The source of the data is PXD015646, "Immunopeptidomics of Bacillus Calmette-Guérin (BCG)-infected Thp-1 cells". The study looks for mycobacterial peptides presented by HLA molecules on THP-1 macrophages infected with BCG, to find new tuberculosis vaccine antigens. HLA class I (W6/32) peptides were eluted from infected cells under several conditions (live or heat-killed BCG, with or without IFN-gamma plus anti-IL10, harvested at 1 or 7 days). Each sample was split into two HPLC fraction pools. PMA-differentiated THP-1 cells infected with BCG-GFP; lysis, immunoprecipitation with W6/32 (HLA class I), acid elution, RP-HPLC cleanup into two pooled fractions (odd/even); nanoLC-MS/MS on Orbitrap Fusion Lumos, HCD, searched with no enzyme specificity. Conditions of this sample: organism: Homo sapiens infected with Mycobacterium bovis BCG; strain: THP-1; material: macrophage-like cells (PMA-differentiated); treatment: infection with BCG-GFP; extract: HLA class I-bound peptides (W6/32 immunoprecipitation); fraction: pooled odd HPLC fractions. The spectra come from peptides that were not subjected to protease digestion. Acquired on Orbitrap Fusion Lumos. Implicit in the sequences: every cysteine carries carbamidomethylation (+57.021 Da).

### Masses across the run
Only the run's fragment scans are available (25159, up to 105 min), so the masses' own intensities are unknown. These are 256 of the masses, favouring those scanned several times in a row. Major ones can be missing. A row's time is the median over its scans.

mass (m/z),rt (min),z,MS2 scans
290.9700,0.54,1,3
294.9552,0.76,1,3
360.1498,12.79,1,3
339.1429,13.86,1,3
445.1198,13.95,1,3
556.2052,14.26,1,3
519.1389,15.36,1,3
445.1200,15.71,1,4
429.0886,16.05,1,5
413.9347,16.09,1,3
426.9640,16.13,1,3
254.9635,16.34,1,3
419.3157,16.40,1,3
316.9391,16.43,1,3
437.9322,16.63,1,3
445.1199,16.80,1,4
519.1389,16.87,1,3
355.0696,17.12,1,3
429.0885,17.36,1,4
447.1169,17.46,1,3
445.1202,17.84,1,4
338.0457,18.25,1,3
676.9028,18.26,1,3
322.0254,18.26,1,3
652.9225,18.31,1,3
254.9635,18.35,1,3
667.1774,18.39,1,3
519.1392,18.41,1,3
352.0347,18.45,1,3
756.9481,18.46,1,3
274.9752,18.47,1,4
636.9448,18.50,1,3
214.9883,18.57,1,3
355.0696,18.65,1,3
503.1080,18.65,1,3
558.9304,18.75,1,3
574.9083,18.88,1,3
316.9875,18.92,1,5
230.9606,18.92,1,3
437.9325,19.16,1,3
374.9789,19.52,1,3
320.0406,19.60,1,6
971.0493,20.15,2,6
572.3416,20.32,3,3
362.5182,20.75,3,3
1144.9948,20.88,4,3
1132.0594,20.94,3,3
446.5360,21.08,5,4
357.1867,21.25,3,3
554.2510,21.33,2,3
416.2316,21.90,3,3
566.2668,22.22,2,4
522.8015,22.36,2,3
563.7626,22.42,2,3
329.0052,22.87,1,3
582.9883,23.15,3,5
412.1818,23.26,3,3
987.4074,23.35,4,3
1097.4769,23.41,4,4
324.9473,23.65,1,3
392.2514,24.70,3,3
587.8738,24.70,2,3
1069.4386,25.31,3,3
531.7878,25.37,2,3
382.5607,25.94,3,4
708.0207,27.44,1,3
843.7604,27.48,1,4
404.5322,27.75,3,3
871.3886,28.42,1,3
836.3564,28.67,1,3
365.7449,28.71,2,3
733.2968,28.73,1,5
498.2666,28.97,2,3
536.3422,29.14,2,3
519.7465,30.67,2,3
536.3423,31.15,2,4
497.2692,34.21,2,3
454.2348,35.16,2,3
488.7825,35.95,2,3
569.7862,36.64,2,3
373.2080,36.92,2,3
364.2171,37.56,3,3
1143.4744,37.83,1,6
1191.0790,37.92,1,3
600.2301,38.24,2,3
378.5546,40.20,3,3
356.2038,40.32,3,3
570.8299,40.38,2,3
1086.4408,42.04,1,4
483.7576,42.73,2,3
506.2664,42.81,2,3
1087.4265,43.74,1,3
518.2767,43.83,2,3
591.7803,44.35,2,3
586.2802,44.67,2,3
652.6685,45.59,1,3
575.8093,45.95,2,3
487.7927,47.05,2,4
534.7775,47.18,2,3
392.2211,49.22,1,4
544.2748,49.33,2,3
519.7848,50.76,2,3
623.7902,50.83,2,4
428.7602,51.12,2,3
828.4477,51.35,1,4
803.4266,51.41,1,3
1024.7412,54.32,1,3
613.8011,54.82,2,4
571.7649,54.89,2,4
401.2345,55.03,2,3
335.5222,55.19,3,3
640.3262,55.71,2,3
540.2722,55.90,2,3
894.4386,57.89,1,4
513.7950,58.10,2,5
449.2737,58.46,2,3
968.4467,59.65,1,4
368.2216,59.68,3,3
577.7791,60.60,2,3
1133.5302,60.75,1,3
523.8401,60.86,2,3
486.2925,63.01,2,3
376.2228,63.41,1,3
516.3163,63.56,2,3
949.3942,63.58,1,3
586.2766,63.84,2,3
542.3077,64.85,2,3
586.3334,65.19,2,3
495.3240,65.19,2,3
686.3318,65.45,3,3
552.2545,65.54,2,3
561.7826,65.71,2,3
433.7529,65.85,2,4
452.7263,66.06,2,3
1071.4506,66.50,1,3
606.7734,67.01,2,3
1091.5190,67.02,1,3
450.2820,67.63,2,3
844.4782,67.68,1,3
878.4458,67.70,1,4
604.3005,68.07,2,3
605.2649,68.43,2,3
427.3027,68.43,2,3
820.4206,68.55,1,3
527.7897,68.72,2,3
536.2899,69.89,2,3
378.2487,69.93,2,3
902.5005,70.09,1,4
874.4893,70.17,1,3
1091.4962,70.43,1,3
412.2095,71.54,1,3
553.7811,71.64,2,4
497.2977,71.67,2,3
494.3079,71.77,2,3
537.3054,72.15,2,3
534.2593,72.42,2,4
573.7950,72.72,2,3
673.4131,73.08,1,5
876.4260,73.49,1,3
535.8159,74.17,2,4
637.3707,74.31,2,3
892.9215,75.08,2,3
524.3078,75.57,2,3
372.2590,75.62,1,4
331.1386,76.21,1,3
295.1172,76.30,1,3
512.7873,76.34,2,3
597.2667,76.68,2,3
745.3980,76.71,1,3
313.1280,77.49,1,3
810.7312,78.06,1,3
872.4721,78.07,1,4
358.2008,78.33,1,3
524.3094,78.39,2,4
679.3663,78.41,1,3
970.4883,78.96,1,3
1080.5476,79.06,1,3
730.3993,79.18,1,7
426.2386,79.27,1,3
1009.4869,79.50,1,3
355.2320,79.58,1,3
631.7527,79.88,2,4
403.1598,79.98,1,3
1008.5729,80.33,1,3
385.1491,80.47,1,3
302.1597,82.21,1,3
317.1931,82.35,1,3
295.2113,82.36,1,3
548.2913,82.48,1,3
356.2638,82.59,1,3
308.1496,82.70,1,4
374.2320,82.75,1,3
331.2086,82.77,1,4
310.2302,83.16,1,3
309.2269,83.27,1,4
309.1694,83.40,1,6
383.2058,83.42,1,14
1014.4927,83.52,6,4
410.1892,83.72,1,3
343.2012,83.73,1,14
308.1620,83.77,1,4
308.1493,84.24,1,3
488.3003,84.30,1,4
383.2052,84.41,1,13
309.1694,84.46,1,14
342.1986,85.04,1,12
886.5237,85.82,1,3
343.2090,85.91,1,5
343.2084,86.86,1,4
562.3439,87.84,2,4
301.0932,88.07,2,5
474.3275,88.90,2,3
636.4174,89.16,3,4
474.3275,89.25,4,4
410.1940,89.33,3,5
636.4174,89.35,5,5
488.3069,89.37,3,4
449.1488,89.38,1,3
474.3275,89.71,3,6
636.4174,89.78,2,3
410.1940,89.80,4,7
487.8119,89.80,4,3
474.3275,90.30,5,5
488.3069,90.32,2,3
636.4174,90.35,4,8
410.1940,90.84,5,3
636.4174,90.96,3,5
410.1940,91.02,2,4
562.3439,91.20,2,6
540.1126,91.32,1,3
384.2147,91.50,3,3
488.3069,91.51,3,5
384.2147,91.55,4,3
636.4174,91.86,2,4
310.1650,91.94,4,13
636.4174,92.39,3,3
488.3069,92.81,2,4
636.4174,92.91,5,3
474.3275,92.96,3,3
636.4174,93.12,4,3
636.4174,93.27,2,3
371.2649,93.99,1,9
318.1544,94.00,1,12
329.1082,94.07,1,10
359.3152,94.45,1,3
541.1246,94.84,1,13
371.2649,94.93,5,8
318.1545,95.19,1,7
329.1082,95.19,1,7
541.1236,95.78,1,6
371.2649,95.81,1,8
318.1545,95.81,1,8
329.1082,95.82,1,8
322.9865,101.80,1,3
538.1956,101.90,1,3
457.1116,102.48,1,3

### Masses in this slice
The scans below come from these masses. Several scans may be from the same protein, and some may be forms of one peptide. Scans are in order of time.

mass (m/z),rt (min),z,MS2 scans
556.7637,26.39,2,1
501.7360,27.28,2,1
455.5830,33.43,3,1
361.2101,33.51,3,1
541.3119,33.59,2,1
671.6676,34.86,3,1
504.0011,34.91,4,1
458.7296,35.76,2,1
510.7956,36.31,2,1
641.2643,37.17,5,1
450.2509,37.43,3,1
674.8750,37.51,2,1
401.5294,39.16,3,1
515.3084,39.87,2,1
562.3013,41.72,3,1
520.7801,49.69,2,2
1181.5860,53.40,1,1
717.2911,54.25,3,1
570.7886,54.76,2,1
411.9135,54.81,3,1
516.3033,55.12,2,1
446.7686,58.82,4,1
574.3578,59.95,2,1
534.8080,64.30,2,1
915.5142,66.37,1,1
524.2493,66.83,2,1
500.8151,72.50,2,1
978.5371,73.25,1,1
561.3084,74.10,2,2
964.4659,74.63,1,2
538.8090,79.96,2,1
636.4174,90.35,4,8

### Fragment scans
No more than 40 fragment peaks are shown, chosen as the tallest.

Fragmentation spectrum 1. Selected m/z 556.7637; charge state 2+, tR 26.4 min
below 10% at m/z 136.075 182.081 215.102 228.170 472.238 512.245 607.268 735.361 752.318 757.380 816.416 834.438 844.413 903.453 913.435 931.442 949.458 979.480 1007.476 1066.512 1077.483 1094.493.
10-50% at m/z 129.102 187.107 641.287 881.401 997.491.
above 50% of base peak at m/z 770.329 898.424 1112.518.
Peptide: DVKEERSSY - firm, 99%
Assignments:
898.424,y7
1112.518,prec
770.329,y6
997.491,y8
881.401,y7-NH3
187.107,a2
641.287,y5
931.442,b8
752.318,y6-H2O
512.245,y4
215.102,b2
472.238,b4
844.413,b7
979.480,y8-H2O
182.081,y1
816.416,a7
913.435,b8-H2O
228.170,VK internal
136.075,imm Y
757.380,b6
903.453,a8

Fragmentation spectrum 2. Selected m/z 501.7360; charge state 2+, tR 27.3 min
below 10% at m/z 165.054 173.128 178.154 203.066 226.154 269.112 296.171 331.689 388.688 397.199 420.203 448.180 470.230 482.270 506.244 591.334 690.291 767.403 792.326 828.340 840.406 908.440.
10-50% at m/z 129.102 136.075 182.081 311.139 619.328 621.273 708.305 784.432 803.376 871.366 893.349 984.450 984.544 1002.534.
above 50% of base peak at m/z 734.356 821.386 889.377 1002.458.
Peptide: LPRDHDSY - good, 95%
Assignments:
734.356,b6
1002.458,prec
889.377,y7
821.386,b7
619.328,b5
621.273,PRDHD internal
708.305,PRDHDS internal
803.376,b7-H2O
871.366,y7-H2O
182.081,y1
136.075,imm Y
269.112,y2
482.270,b4
792.326,y6
203.066,DS internal
591.334,a5
506.244,PRDH internal

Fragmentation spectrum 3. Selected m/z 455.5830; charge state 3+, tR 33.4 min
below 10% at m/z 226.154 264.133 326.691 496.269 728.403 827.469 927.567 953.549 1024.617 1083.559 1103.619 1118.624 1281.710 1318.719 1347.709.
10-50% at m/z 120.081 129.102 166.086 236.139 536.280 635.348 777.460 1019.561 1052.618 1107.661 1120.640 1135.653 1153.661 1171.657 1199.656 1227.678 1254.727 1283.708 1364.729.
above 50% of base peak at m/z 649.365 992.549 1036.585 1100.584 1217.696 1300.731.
Peptide: M[+15.9949]PKSQKLRDVF - firm, 99%
Assignments:
1036.585,b9-CH4SO
1217.696,y10
992.549,y8
1100.584,b9
649.365,y5
1135.653,b10-CH4SO
166.086,y1
120.081,imm F
1364.729,prec
1171.657,a10
1120.640,y9
777.460,y6
536.280,y4
1199.656,b10
1083.559,b9-NH3
226.154,PK internal
1103.619,y9-NH3

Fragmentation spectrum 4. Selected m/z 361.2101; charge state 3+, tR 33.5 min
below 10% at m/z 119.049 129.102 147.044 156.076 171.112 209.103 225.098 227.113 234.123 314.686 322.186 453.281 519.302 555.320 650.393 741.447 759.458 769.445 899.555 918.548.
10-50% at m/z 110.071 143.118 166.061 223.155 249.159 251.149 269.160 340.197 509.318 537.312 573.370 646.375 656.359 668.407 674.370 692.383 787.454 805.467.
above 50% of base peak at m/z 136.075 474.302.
Peptide: YLHSKLAHI - firm, 99%
Assignments:
136.075,imm Y
110.071,imm H
805.467,y7
269.160,y2
251.149,y2-H2O
668.407,y6
787.454,y7-H2O
340.197,y3
249.159,a2
209.103,AH internal
322.186,y3-H2O
225.098,HS internal
453.281,y4
650.393,y6-H2O
918.548,y8

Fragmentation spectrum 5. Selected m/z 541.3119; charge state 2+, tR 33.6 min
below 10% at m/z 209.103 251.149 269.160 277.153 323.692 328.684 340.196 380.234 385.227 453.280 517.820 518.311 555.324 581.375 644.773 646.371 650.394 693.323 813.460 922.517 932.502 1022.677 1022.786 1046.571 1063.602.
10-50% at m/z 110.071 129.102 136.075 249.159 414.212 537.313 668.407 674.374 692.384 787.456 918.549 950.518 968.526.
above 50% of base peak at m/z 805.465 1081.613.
The same neutral mass as scan 4, at another charge and at about the same time. Recurring here: scan 4's y2, y3, y4, y6, y7 and y8.
Peptide: YLHSKLAHI - firm, 99%
Assignments:
805.465,y7
1081.613,prec
950.518,b8
668.407,y6
787.456,y7-H2O
249.159,a2
918.549,y8
414.212,b3
136.075,imm Y
110.071,imm H
922.517,a8
269.160,y2
813.460,b7
581.375,y5
932.502,b8-H2O
277.153,b2
251.149,y2-H2O
650.394,y6-H2O
453.280,y4
340.196,y3
209.103,AH internal

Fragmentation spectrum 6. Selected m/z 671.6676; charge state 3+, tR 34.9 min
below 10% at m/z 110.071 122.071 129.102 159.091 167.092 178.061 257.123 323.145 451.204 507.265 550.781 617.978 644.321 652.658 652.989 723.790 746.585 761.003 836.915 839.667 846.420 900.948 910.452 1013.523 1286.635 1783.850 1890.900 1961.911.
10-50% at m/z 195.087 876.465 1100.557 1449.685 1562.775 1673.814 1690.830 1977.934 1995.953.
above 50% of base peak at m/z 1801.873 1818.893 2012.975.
Peptide: GHQQLYWSHPRKFGQGS - firm, 99%
Assignments:
2012.975,prec
1818.893,y15
1801.873,y15-NH3
195.087,b2
1690.830,y14
1562.775,y13
1449.685,y12
876.465,y8
1673.814,y14-NH3
1100.557,y10
167.092,a2
1013.523,y9
1890.900,b16-NH3
1286.635,y11
323.145,b3
110.071,imm H
900.948,y15-H2O^2
507.265,y9^2
836.915,y14-H2O^2
257.123,QQ internal
159.091,imm W
451.204,b4
550.781,y10^2
652.658,y16^3

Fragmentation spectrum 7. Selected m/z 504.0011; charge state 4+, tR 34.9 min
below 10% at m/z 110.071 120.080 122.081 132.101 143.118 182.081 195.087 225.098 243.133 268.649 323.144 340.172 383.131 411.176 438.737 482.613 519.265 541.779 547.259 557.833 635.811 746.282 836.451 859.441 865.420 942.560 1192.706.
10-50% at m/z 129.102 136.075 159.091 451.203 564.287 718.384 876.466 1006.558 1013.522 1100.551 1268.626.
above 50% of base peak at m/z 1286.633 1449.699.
Same neutral mass as scan 6, at another charge and at about the same time. The peaks in common include that scan's b2, b3, b4, y8, y9, y10, y11 and y12.
Peptide: GHQQLYWSHPRKFGQGS - firm, 99%
Assignments:
1286.633,y11
1449.699,y12
1100.551,y10
136.075,imm Y
451.203,b4
876.466,y8
564.287,b5
1013.522,y9
1268.626,y11-H2O
159.091,imm W
195.087,b2
110.071,imm H
323.144,b3
859.441,y8-NH3
225.098,SH internal
541.779,y10-H2O^2
438.737,y8^2
120.080,imm F
411.176,WSH internal
547.259,b5-NH3

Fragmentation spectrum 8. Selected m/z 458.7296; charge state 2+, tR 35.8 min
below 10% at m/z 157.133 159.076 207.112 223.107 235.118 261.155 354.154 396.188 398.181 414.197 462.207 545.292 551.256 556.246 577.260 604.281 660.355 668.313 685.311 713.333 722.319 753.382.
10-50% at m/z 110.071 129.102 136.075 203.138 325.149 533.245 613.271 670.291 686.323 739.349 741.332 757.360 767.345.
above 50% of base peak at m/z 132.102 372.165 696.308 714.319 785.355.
Peptide: YAHPSGTAL - firm, 99%
Assignments:
372.165,b3
696.308,b7-H2O
132.102,y1
785.355,b8
714.319,b7
767.345,b8-H2O
136.075,imm Y
203.138,y2
757.360,a8
110.071,imm H
686.323,a7
613.271,b6
235.118,HP internal
414.197,PSGTA internal
354.154,b3-H2O
556.246,b5
207.112,a2
159.076,GT internal
545.292,y6
753.382,y8

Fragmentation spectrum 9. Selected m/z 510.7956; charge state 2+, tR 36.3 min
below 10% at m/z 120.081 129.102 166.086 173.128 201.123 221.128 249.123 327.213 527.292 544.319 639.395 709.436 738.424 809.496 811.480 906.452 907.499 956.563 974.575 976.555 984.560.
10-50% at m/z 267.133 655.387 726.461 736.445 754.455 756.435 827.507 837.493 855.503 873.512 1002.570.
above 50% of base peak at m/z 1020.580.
Peptide: LGRAEKVTF - firm, 99%
Assignments:
1020.580,prec
754.455,b7
855.503,b8
655.387,b6
736.445,b7-H2O
726.461,a7
267.133,y2
827.507,a8
837.493,b8-H2O
166.086,y1
527.292,b5
249.123,y2-H2O
201.123,VT internal
120.081,imm F
907.499,y8
327.213,b3
173.128,VT-CO internal

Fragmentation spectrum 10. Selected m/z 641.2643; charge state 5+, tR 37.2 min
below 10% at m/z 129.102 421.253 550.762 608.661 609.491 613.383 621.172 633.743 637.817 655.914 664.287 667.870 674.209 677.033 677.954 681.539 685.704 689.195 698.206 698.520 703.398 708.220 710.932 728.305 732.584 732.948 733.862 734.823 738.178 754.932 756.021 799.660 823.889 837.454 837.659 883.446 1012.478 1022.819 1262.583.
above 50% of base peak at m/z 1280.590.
Peptide: no confident match

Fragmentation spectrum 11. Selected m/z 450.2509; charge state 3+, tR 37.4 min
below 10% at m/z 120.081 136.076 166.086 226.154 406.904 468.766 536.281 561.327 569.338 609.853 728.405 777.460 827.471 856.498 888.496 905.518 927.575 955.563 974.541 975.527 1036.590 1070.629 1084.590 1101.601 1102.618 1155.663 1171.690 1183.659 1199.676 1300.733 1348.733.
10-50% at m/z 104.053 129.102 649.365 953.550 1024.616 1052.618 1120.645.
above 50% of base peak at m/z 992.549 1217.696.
Against scan 3, the neutral mass is about 16.00 Da lighter. The peaks in common include that scan's y1, y4, y5, y6, y8, y9 and y10. Moved by the same mass: scan 3's b9 to 1084.590, b10 to 1183.659.
Peptide: MPKSQKLRDVF - firm, 99%
Assignments:
1217.696,y10
992.549,y8
1120.645,y9
104.053,imm M
649.365,y5
777.460,y6
226.154,PK internal
1199.676,y10-H2O
120.081,imm F
1084.590,b9
905.518,y7
166.086,y1
536.281,y4
1155.663,a10
975.527,y8-NH3
569.338,PKSQK internal
1348.733,prec
1183.659,b10
974.541,y8-H2O
888.496,y7-NH3

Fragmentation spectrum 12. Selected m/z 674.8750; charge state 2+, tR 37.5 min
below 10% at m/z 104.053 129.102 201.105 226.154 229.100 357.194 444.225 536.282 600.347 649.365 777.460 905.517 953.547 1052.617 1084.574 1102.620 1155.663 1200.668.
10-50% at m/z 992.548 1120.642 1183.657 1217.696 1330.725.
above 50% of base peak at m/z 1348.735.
The same neutral mass as scan 11, in a different charge state and at about the same time. Shared peaks include that scan's b10, y4, y5, y6, y7, y8, y9 and y10.
Peptide: MPKSQKLRDVF - firm, 99%
Assignments:
1348.735,prec
1217.696,y10
1120.642,y9
992.548,y8
1183.657,b10
905.517,y7
1155.663,a10
777.460,y6
226.154,PK internal
1200.668,y10-NH3
649.365,y5
357.194,b3
201.105,a2
104.053,imm M
536.282,y4
229.100,b2
444.225,b4
600.347,y10-H2O^2

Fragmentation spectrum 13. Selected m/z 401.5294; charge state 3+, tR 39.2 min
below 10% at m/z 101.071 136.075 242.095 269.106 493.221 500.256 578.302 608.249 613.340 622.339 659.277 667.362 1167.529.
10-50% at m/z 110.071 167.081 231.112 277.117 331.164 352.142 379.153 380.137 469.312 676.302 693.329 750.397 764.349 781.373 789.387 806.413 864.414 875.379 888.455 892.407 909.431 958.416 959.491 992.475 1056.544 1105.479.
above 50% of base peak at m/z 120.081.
Peptide: QMHLDRQQF - firm, 99%
Assignments:
120.081,imm F
380.137,b3-NH3
892.407,b7-NH3
764.349,b6-NH3
110.071,imm H
909.431,b7
806.413,y6
693.329,y5
789.387,y6-NH3
781.373,b6
676.302,y5-NH3
379.153,b3-H2O
277.117,y2-NH3
493.221,b4-NH3
242.095,b2-H2O
578.302,y4
608.249,b5-NH3
269.106,MH internal
101.071,a1

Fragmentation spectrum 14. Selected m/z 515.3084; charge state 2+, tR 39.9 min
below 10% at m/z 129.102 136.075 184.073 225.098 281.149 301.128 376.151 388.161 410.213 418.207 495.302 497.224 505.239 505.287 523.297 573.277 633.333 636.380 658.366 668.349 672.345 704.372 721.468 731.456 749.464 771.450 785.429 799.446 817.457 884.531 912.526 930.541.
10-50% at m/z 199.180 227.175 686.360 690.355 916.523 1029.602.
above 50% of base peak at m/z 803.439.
Peptide: IILGKSHYV - firm, 99%
Assignments:
803.439,y7
199.180,a2
690.355,y6
916.523,y8
227.175,b2
1029.602,prec
136.075,imm Y
749.464,b7
418.207,y3
884.531,a8
505.239,y4
281.149,y2
785.429,y7-H2O
633.333,y5
225.098,SH internal
721.468,a7
731.456,b7-H2O
912.526,b8
410.213,GKSH internal
388.161,SHY internal
672.345,y6-H2O
301.128,HY internal

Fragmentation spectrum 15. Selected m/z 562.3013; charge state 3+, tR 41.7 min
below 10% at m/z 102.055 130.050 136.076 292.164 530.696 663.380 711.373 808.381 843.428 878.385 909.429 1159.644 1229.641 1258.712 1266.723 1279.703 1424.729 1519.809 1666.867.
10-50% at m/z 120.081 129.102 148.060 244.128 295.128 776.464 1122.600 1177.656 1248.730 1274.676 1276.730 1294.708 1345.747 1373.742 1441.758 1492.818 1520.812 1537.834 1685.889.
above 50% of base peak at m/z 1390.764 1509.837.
Peptide: SGVYKKLTGKDVNFE - firm, 99%
Assignments:
1390.764,b13
1509.837,a14
1276.730,b12
1537.834,b14
120.081,imm F
1373.742,b13-NH3
148.060,y1
295.128,y2
1441.758,y12
1248.730,a12
1520.812,b14-NH3
1177.656,b11
244.128,b3
776.464,b7
1159.644,b11-H2O
136.076,imm Y
909.429,y8
663.380,b6
1258.712,b12-H2O
1424.729,y12-NH3
808.381,y7
102.055,imm E
130.050,y1-H2O
292.164,YK internal
1519.809,b14-H2O

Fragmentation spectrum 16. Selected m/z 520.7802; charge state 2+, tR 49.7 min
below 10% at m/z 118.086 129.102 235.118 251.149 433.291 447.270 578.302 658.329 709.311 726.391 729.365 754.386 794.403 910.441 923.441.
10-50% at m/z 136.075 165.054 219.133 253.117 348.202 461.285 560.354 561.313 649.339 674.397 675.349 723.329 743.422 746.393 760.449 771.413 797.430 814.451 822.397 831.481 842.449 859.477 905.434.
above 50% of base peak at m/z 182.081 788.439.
Peptide: IPHIVNNAY - firm, 99%
Assignments:
788.439,b7
182.081,y1
859.477,b8
136.075,imm Y
674.397,b6
771.413,b7-NH3
348.202,b3
831.481,a8
760.449,a7
561.313,PHIVN internal
560.354,b5
461.285,b4
842.449,b8-NH3
253.117,y2
235.118,PH internal
447.270,PHIV internal
910.441,y8-NH3
251.149,HI internal
433.291,a4

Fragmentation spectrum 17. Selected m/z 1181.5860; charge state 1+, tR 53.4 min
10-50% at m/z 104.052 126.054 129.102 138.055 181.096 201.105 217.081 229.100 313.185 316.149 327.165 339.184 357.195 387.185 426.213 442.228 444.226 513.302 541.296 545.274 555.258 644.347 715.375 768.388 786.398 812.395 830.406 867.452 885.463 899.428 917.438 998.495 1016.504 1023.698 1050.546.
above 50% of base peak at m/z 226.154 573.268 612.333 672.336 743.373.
Peptide: MPKSEVASSVF - firm, 99%
Assignments:
672.336,b6
226.154,PK internal
743.373,b7
573.268,b5
612.333,PKSEVA internal
917.438,b9
357.195,b3
541.296,PKSEV internal
1016.504,b10
201.105,a2
444.226,b4
555.258,b5-H2O
830.406,b8
316.149,SEV internal
229.100,b2
899.428,b9-H2O
998.495,b10-H2O
387.185,SEVA internal
715.375,a7
545.274,a5
442.228,PKSE internal
104.052,imm M
313.185,PKS internal
217.081,SE internal
1050.546,y10
812.395,b8-H2O

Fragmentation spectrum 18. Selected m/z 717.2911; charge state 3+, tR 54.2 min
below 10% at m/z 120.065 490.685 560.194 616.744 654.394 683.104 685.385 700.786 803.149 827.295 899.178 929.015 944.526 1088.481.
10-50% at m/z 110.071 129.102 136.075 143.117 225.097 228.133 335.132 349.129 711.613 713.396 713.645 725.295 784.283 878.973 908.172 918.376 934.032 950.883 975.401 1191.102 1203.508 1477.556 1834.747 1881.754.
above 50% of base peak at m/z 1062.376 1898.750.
Peptide: HSM[+15.9949]GMHSYDLGMNHLGDMT - tentative, 55%; else HSMGM[+15.9949]HSYDLGMNHLGDMT - tentative, 45%
Localization is not certain.
Assignments under the best match:
1062.376,b9
110.071,imm H
1881.754,b17-H2O
1477.556,b13
1203.508,y11
784.283,b7
975.401,y9
136.075,imm Y
349.129,b6^2
918.376,y8
711.613,prec-NH3^3
225.097,b2
560.194,b5
1088.481,y10
616.744,b11^2
120.065,y1

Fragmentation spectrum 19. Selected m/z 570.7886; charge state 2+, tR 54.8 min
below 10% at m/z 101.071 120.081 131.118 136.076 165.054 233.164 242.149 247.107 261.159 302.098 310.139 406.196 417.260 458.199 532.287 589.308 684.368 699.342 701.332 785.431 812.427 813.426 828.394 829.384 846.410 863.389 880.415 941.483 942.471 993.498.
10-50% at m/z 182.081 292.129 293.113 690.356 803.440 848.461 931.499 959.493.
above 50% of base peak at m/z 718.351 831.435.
Peptide: FIRDGELQY - firm, 99%
Assignments:
718.351,b6
831.435,b7
959.493,b8
803.440,a7
182.081,y1
293.113,y2-NH3
931.499,a8
292.129,y2-H2O
690.356,a6
136.076,imm Y
880.415,y7
233.164,a2
120.081,imm F
101.071,imm Q
863.389,y7-NH3
242.149,LQ internal
813.426,b7-H2O
310.139,y2
417.260,b3
589.308,b5
941.483,b8-H2O
532.287,b4
302.098,DGE internal
261.159,b2
993.498,y8
458.199,RDGE internal
406.196,y3-NH3
942.471,b8-NH3

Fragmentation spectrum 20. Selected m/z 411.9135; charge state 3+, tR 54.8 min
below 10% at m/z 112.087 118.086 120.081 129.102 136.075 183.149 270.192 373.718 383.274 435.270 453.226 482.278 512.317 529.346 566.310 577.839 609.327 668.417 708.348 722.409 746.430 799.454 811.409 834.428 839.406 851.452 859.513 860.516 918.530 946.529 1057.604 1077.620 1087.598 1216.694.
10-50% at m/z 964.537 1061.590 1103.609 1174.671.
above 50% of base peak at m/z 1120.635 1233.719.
Peptide: no peptide assigned

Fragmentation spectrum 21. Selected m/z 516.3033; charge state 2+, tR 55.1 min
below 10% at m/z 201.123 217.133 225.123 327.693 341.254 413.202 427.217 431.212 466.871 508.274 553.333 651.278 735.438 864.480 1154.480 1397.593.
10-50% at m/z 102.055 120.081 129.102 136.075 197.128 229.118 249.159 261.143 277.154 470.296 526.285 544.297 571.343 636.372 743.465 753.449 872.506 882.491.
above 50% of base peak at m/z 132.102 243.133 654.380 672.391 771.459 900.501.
Peptide: KVLETTVEI - firm, 98%
Assignments:
243.133,y2-H2O
771.459,b7
900.501,b8
672.391,b6
654.380,b6-H2O
132.102,y1
753.449,b7-H2O
882.491,b8-H2O
743.465,a7
102.055,imm E
872.506,a8
261.143,y2
470.296,b4
571.343,b5
229.118,VE internal
544.297,y5-H2O
431.212,ETTV internal
553.333,b5-H2O
341.254,b3
201.123,TV internal
327.693,b6-H2O^2

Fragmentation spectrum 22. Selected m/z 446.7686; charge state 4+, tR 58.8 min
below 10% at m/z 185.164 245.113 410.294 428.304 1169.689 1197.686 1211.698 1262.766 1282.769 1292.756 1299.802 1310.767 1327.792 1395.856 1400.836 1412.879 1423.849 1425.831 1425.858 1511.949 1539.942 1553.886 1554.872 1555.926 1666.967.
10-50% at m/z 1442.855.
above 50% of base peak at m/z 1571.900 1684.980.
Peptide: VIEYARLRGIRVLPE - good, 90%
Assignments:
1684.980,y14
1571.900,y13
1442.855,y12
1554.872,y13-NH3
1425.831,y12-NH3
1553.886,y13-H2O
1310.767,b11-NH3
185.164,a2
245.113,y2
1262.766,y11-NH3
1666.967,y14-H2O
1327.792,b11
1539.942,b13
1511.949,a13
1299.802,a11

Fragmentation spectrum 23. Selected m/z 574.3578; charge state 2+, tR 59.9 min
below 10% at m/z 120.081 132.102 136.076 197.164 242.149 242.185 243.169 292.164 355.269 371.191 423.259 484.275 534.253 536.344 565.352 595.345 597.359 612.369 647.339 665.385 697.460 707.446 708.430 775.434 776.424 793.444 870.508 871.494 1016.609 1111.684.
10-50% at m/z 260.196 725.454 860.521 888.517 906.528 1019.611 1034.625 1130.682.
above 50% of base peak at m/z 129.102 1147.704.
Peptide: KLLQELYKL - firm, 99%
Assignments:
1147.704,prec
888.517,b7
906.528,y7
1019.611,y8
725.454,b6
260.196,y2
860.521,a7
292.164,YK internal
136.076,imm Y
871.494,b7-NH3
793.444,y6
371.191,LQE internal
484.275,LLQE internal
612.369,b5
423.259,y3
697.460,a6
708.430,b6-NH3
870.508,b7-H2O
242.185,b2
1016.609,b8
775.434,y6-H2O
665.385,y5
776.424,y6-NH3
565.352,prec-H2O^2
536.344,y4
595.345,b5-NH3
355.269,b3
132.102,y1
534.253,QELY internal
243.169,y2-NH3
707.446,b6-H2O
242.149,LQ internal

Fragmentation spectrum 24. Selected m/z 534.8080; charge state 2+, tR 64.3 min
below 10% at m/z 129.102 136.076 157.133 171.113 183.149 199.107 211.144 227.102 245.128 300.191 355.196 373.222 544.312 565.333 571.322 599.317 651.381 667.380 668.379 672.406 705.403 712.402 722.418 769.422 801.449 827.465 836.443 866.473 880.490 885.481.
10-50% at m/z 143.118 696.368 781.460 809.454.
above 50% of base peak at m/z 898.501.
Peptide: GLPEKPFPLA - firm, 99%
Assignments:
898.501,y8
143.118,a2
696.368,PEKPFP internal
599.317,PEKPF internal
801.449,y7
300.191,y3
544.312,y5
672.406,y6
769.422,b7
171.113,b2
355.196,PEK internal
227.102,PE internal
880.490,y8-H2O
211.144,LP internal
199.107,PE-CO internal
245.128,PF internal
183.149,LP-CO internal
866.473,b8
373.222,KPF internal

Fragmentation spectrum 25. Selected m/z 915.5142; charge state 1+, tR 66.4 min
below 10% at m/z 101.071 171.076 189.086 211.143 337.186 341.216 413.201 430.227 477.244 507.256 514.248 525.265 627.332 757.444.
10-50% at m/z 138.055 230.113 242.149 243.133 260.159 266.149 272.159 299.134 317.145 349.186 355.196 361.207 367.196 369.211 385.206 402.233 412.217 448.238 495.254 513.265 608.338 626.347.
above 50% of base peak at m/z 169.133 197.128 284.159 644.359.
Peptide: SAIPVSTQL - firm, 98%
Assignments:
644.359,y6
284.159,PVS internal
513.265,PVSTQ internal
260.159,y2
385.206,PVST internal
266.149,PVS-H2O internal
299.134,STQ-H2O internal
242.149,y2-H2O
272.159,b3
369.211,b4
626.347,y6-H2O
448.238,y4
317.145,STQ internal
361.207,y3
101.071,imm Q
757.444,y7
627.332,y6-NH3
341.216,a4
430.227,y4-H2O

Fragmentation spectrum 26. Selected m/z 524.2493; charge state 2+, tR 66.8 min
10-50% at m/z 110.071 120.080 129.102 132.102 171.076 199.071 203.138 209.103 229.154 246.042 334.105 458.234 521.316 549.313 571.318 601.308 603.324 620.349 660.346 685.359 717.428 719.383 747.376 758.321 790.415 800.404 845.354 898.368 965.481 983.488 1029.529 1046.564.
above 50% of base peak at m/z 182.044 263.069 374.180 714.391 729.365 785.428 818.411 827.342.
Peptide: DM[+15.9949]ALNIHAF - firm, 99%
Assignments:
785.428,y7
263.069,b2
818.411,b8-CH4SO
374.180,y3
714.391,y6
601.308,y5
334.105,b3
747.376,b7-CH4SO
110.071,imm H
120.080,imm F
199.071,b2-CH4SO

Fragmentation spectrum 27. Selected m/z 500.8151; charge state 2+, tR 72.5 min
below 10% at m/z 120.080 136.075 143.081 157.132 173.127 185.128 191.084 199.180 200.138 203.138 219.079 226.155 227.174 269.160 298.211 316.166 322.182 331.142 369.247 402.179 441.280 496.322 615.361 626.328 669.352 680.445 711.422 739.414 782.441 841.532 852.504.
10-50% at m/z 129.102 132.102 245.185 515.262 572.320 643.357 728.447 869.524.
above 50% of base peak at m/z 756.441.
Peptide: KLAQMAILL - firm, 99%
Assignments:
756.441,b7
643.357,b6
869.524,b8
245.185,y2
132.102,y1
728.447,a7
572.320,b5
739.414,b7-NH3
185.128,LA internal
298.211,AIL internal
441.280,b4
402.179,AQMA internal
322.182,b6^2
841.532,a8
626.328,b6-NH3
331.142,AQM internal
615.361,a6
157.132,LA-CO internal
852.504,b8-NH3
316.166,MAI internal
227.174,y2-H2O

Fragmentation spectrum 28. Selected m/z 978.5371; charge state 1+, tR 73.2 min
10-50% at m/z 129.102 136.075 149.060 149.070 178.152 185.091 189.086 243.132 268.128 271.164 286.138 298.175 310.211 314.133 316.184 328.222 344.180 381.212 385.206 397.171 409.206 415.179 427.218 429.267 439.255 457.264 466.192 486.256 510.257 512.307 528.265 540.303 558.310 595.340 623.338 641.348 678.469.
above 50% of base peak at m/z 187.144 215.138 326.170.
Peptide: TLLETTTSL - firm, 98%
Assignments:
215.138,b2
187.144,a2
326.170,LET-H2O internal
328.222,b3
457.264,b4
344.180,LET internal
429.267,a4
540.303,b5-H2O
641.348,b6-H2O
558.310,b5
439.255,b4-H2O

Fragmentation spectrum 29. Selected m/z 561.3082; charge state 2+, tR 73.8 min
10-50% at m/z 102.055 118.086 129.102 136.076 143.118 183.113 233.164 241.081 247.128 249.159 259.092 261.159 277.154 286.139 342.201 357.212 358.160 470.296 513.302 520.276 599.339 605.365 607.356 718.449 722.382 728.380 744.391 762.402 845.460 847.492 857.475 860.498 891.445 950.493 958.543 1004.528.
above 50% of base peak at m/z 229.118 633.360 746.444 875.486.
Peptide: YLKDLIEEV - firm, 99%
Assignments:
229.118,y2-H2O
875.486,b7
633.360,b5
746.444,b6
845.460,y7
136.076,imm Y
118.086,y1
249.159,a2
1004.528,b8
718.449,a6
470.296,LKDL internal
520.276,b4
102.055,imm E
259.092,EE internal
241.081,EE-H2O internal
605.365,a5
847.492,a7
358.160,y3-H2O
958.543,y8
247.128,y2
357.212,LKD internal
857.475,b7-H2O
277.154,b2
342.201,DLI internal

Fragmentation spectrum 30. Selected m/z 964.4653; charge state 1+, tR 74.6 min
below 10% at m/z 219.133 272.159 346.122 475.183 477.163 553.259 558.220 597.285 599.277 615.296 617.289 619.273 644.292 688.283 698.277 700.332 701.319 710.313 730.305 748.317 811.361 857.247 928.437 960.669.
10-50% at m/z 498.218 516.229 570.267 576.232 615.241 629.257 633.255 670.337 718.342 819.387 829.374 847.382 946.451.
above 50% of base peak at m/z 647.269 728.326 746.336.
Peptide: GLTEDMVTV - firm, 99%
Assignments:
746.336,b7
728.326,b7-H2O
647.269,b6
847.382,b8
718.342,a7
629.257,b6-H2O
829.374,b8-H2O
516.229,b5
946.451,prec-H2O
498.218,b5-H2O
819.387,a8
346.122,TED internal
619.273,a6
475.183,EDMV internal
477.163,TEDM internal
219.133,y2
272.159,b3

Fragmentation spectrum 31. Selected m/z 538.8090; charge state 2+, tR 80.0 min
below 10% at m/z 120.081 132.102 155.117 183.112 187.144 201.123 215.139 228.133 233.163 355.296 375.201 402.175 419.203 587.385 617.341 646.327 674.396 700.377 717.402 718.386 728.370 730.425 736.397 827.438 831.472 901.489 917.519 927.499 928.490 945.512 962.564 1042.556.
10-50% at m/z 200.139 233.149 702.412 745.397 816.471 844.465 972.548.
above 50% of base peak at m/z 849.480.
Peptide: NLFDRVVTL - firm, 99%
Assignments:
849.480,y7
200.139,a2
844.465,b7
702.412,y6
233.149,y2
816.471,a7
745.397,b6
945.512,b8
228.133,b2
183.112,VT-H2O internal
827.438,b7-NH3
132.102,y1
717.402,a6
646.327,b5
831.472,y7-H2O
587.385,y5
962.564,y8
120.081,imm F
927.499,b8-H2O
928.490,b8-NH3
375.201,b3
215.139,y2-H2O
201.123,VT internal
728.370,b6-NH3
419.203,FDR internal
917.519,a8

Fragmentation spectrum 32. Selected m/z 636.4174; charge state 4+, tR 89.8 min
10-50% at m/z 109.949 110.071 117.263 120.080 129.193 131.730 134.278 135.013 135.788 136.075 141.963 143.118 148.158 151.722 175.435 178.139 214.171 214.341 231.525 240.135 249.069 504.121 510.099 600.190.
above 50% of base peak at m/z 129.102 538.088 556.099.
Peptide: no peptide assigned

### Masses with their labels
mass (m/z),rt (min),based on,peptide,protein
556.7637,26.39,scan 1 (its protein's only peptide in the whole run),DVKEERSSY,CCDC149 (rests on one peptide)
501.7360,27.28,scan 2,LPRDHDSY,RELB
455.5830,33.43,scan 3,M[+15.9949]PKSQKLRDVF,PLCB2
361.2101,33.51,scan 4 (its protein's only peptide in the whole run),YLHSKLAHI,ELL (rests on one peptide)
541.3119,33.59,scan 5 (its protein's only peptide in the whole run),YLHSKLAHI,ELL (rests on one peptide)
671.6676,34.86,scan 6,GHQQLYWSHPRKFGQGS,RPS29
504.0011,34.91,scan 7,GHQQLYWSHPRKFGQGS,RPS29
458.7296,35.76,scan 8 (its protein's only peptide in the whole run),YAHPSGTAL,AFAP1 (rests on one peptide)
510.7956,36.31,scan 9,LGRAEKVTF,SAMM50
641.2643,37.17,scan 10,no label,-
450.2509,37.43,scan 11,MPKSQKLRDVF,PLCB2
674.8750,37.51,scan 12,MPKSQKLRDVF,PLCB2
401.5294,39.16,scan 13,QMHLDRQQF,SEC24D
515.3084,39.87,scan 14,IILGKSHYV,PSMD2
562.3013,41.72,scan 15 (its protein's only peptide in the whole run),SGVYKKLTGKDVNFE,RPS7 (rests on one peptide)
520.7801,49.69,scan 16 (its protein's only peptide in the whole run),IPHIVNNAY,SEPSECS (rests on one peptide)
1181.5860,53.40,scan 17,MPKSEVASSVF,OSBPL11
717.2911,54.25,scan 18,HSM[+15.9949]GMHSYDLGMNHLGDMT (site uncertain),CTSS
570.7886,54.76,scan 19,FIRDGELQY,ANGEL1
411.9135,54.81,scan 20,no label,-
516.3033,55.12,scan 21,KVLETTVEI,VPS35
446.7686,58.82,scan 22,VIEYARLRGIRVLPE,HEXB
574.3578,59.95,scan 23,KLLQELYKL,CNOT4
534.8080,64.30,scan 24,GLPEKPFPLA,PLCB2
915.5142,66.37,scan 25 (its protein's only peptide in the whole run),SAIPVSTQL,BICC1 (rests on one peptide)
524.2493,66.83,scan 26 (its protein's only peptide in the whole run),DM[+15.9949]ALNIHAF,SLC45A4 (rests on one peptide)
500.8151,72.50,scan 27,KLAQMAILL,ANGEL1
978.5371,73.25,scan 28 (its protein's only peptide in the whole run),TLLETTTSL,VPS8 (rests on one peptide)
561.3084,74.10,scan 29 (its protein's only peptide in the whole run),YLKDLIEEV,ATF4 (rests on one peptide)
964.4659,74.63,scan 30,GLTEDMVTV,HUWE1
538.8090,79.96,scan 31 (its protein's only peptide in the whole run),NLFDRVVTL,RNF123 (rests on one peptide)
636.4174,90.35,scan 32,no label,-

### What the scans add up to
- Scans 3, 11, 12 and 24: 2 peptides of 1-phosphatidylinositol 4,5-bisphosphate phosphodiesterase beta-2 (PLCB2, Q00722, Homo sapiens). These scans cover residues 75-85 and 839-848 of its 1185 residues.
- Scans 19 and 27: 2 peptides of Protein angel homolog 1 (ANGEL1, Q9UNK9, Homo sapiens). These scans cover residues 403-411 and 445-453 of its 670 residues.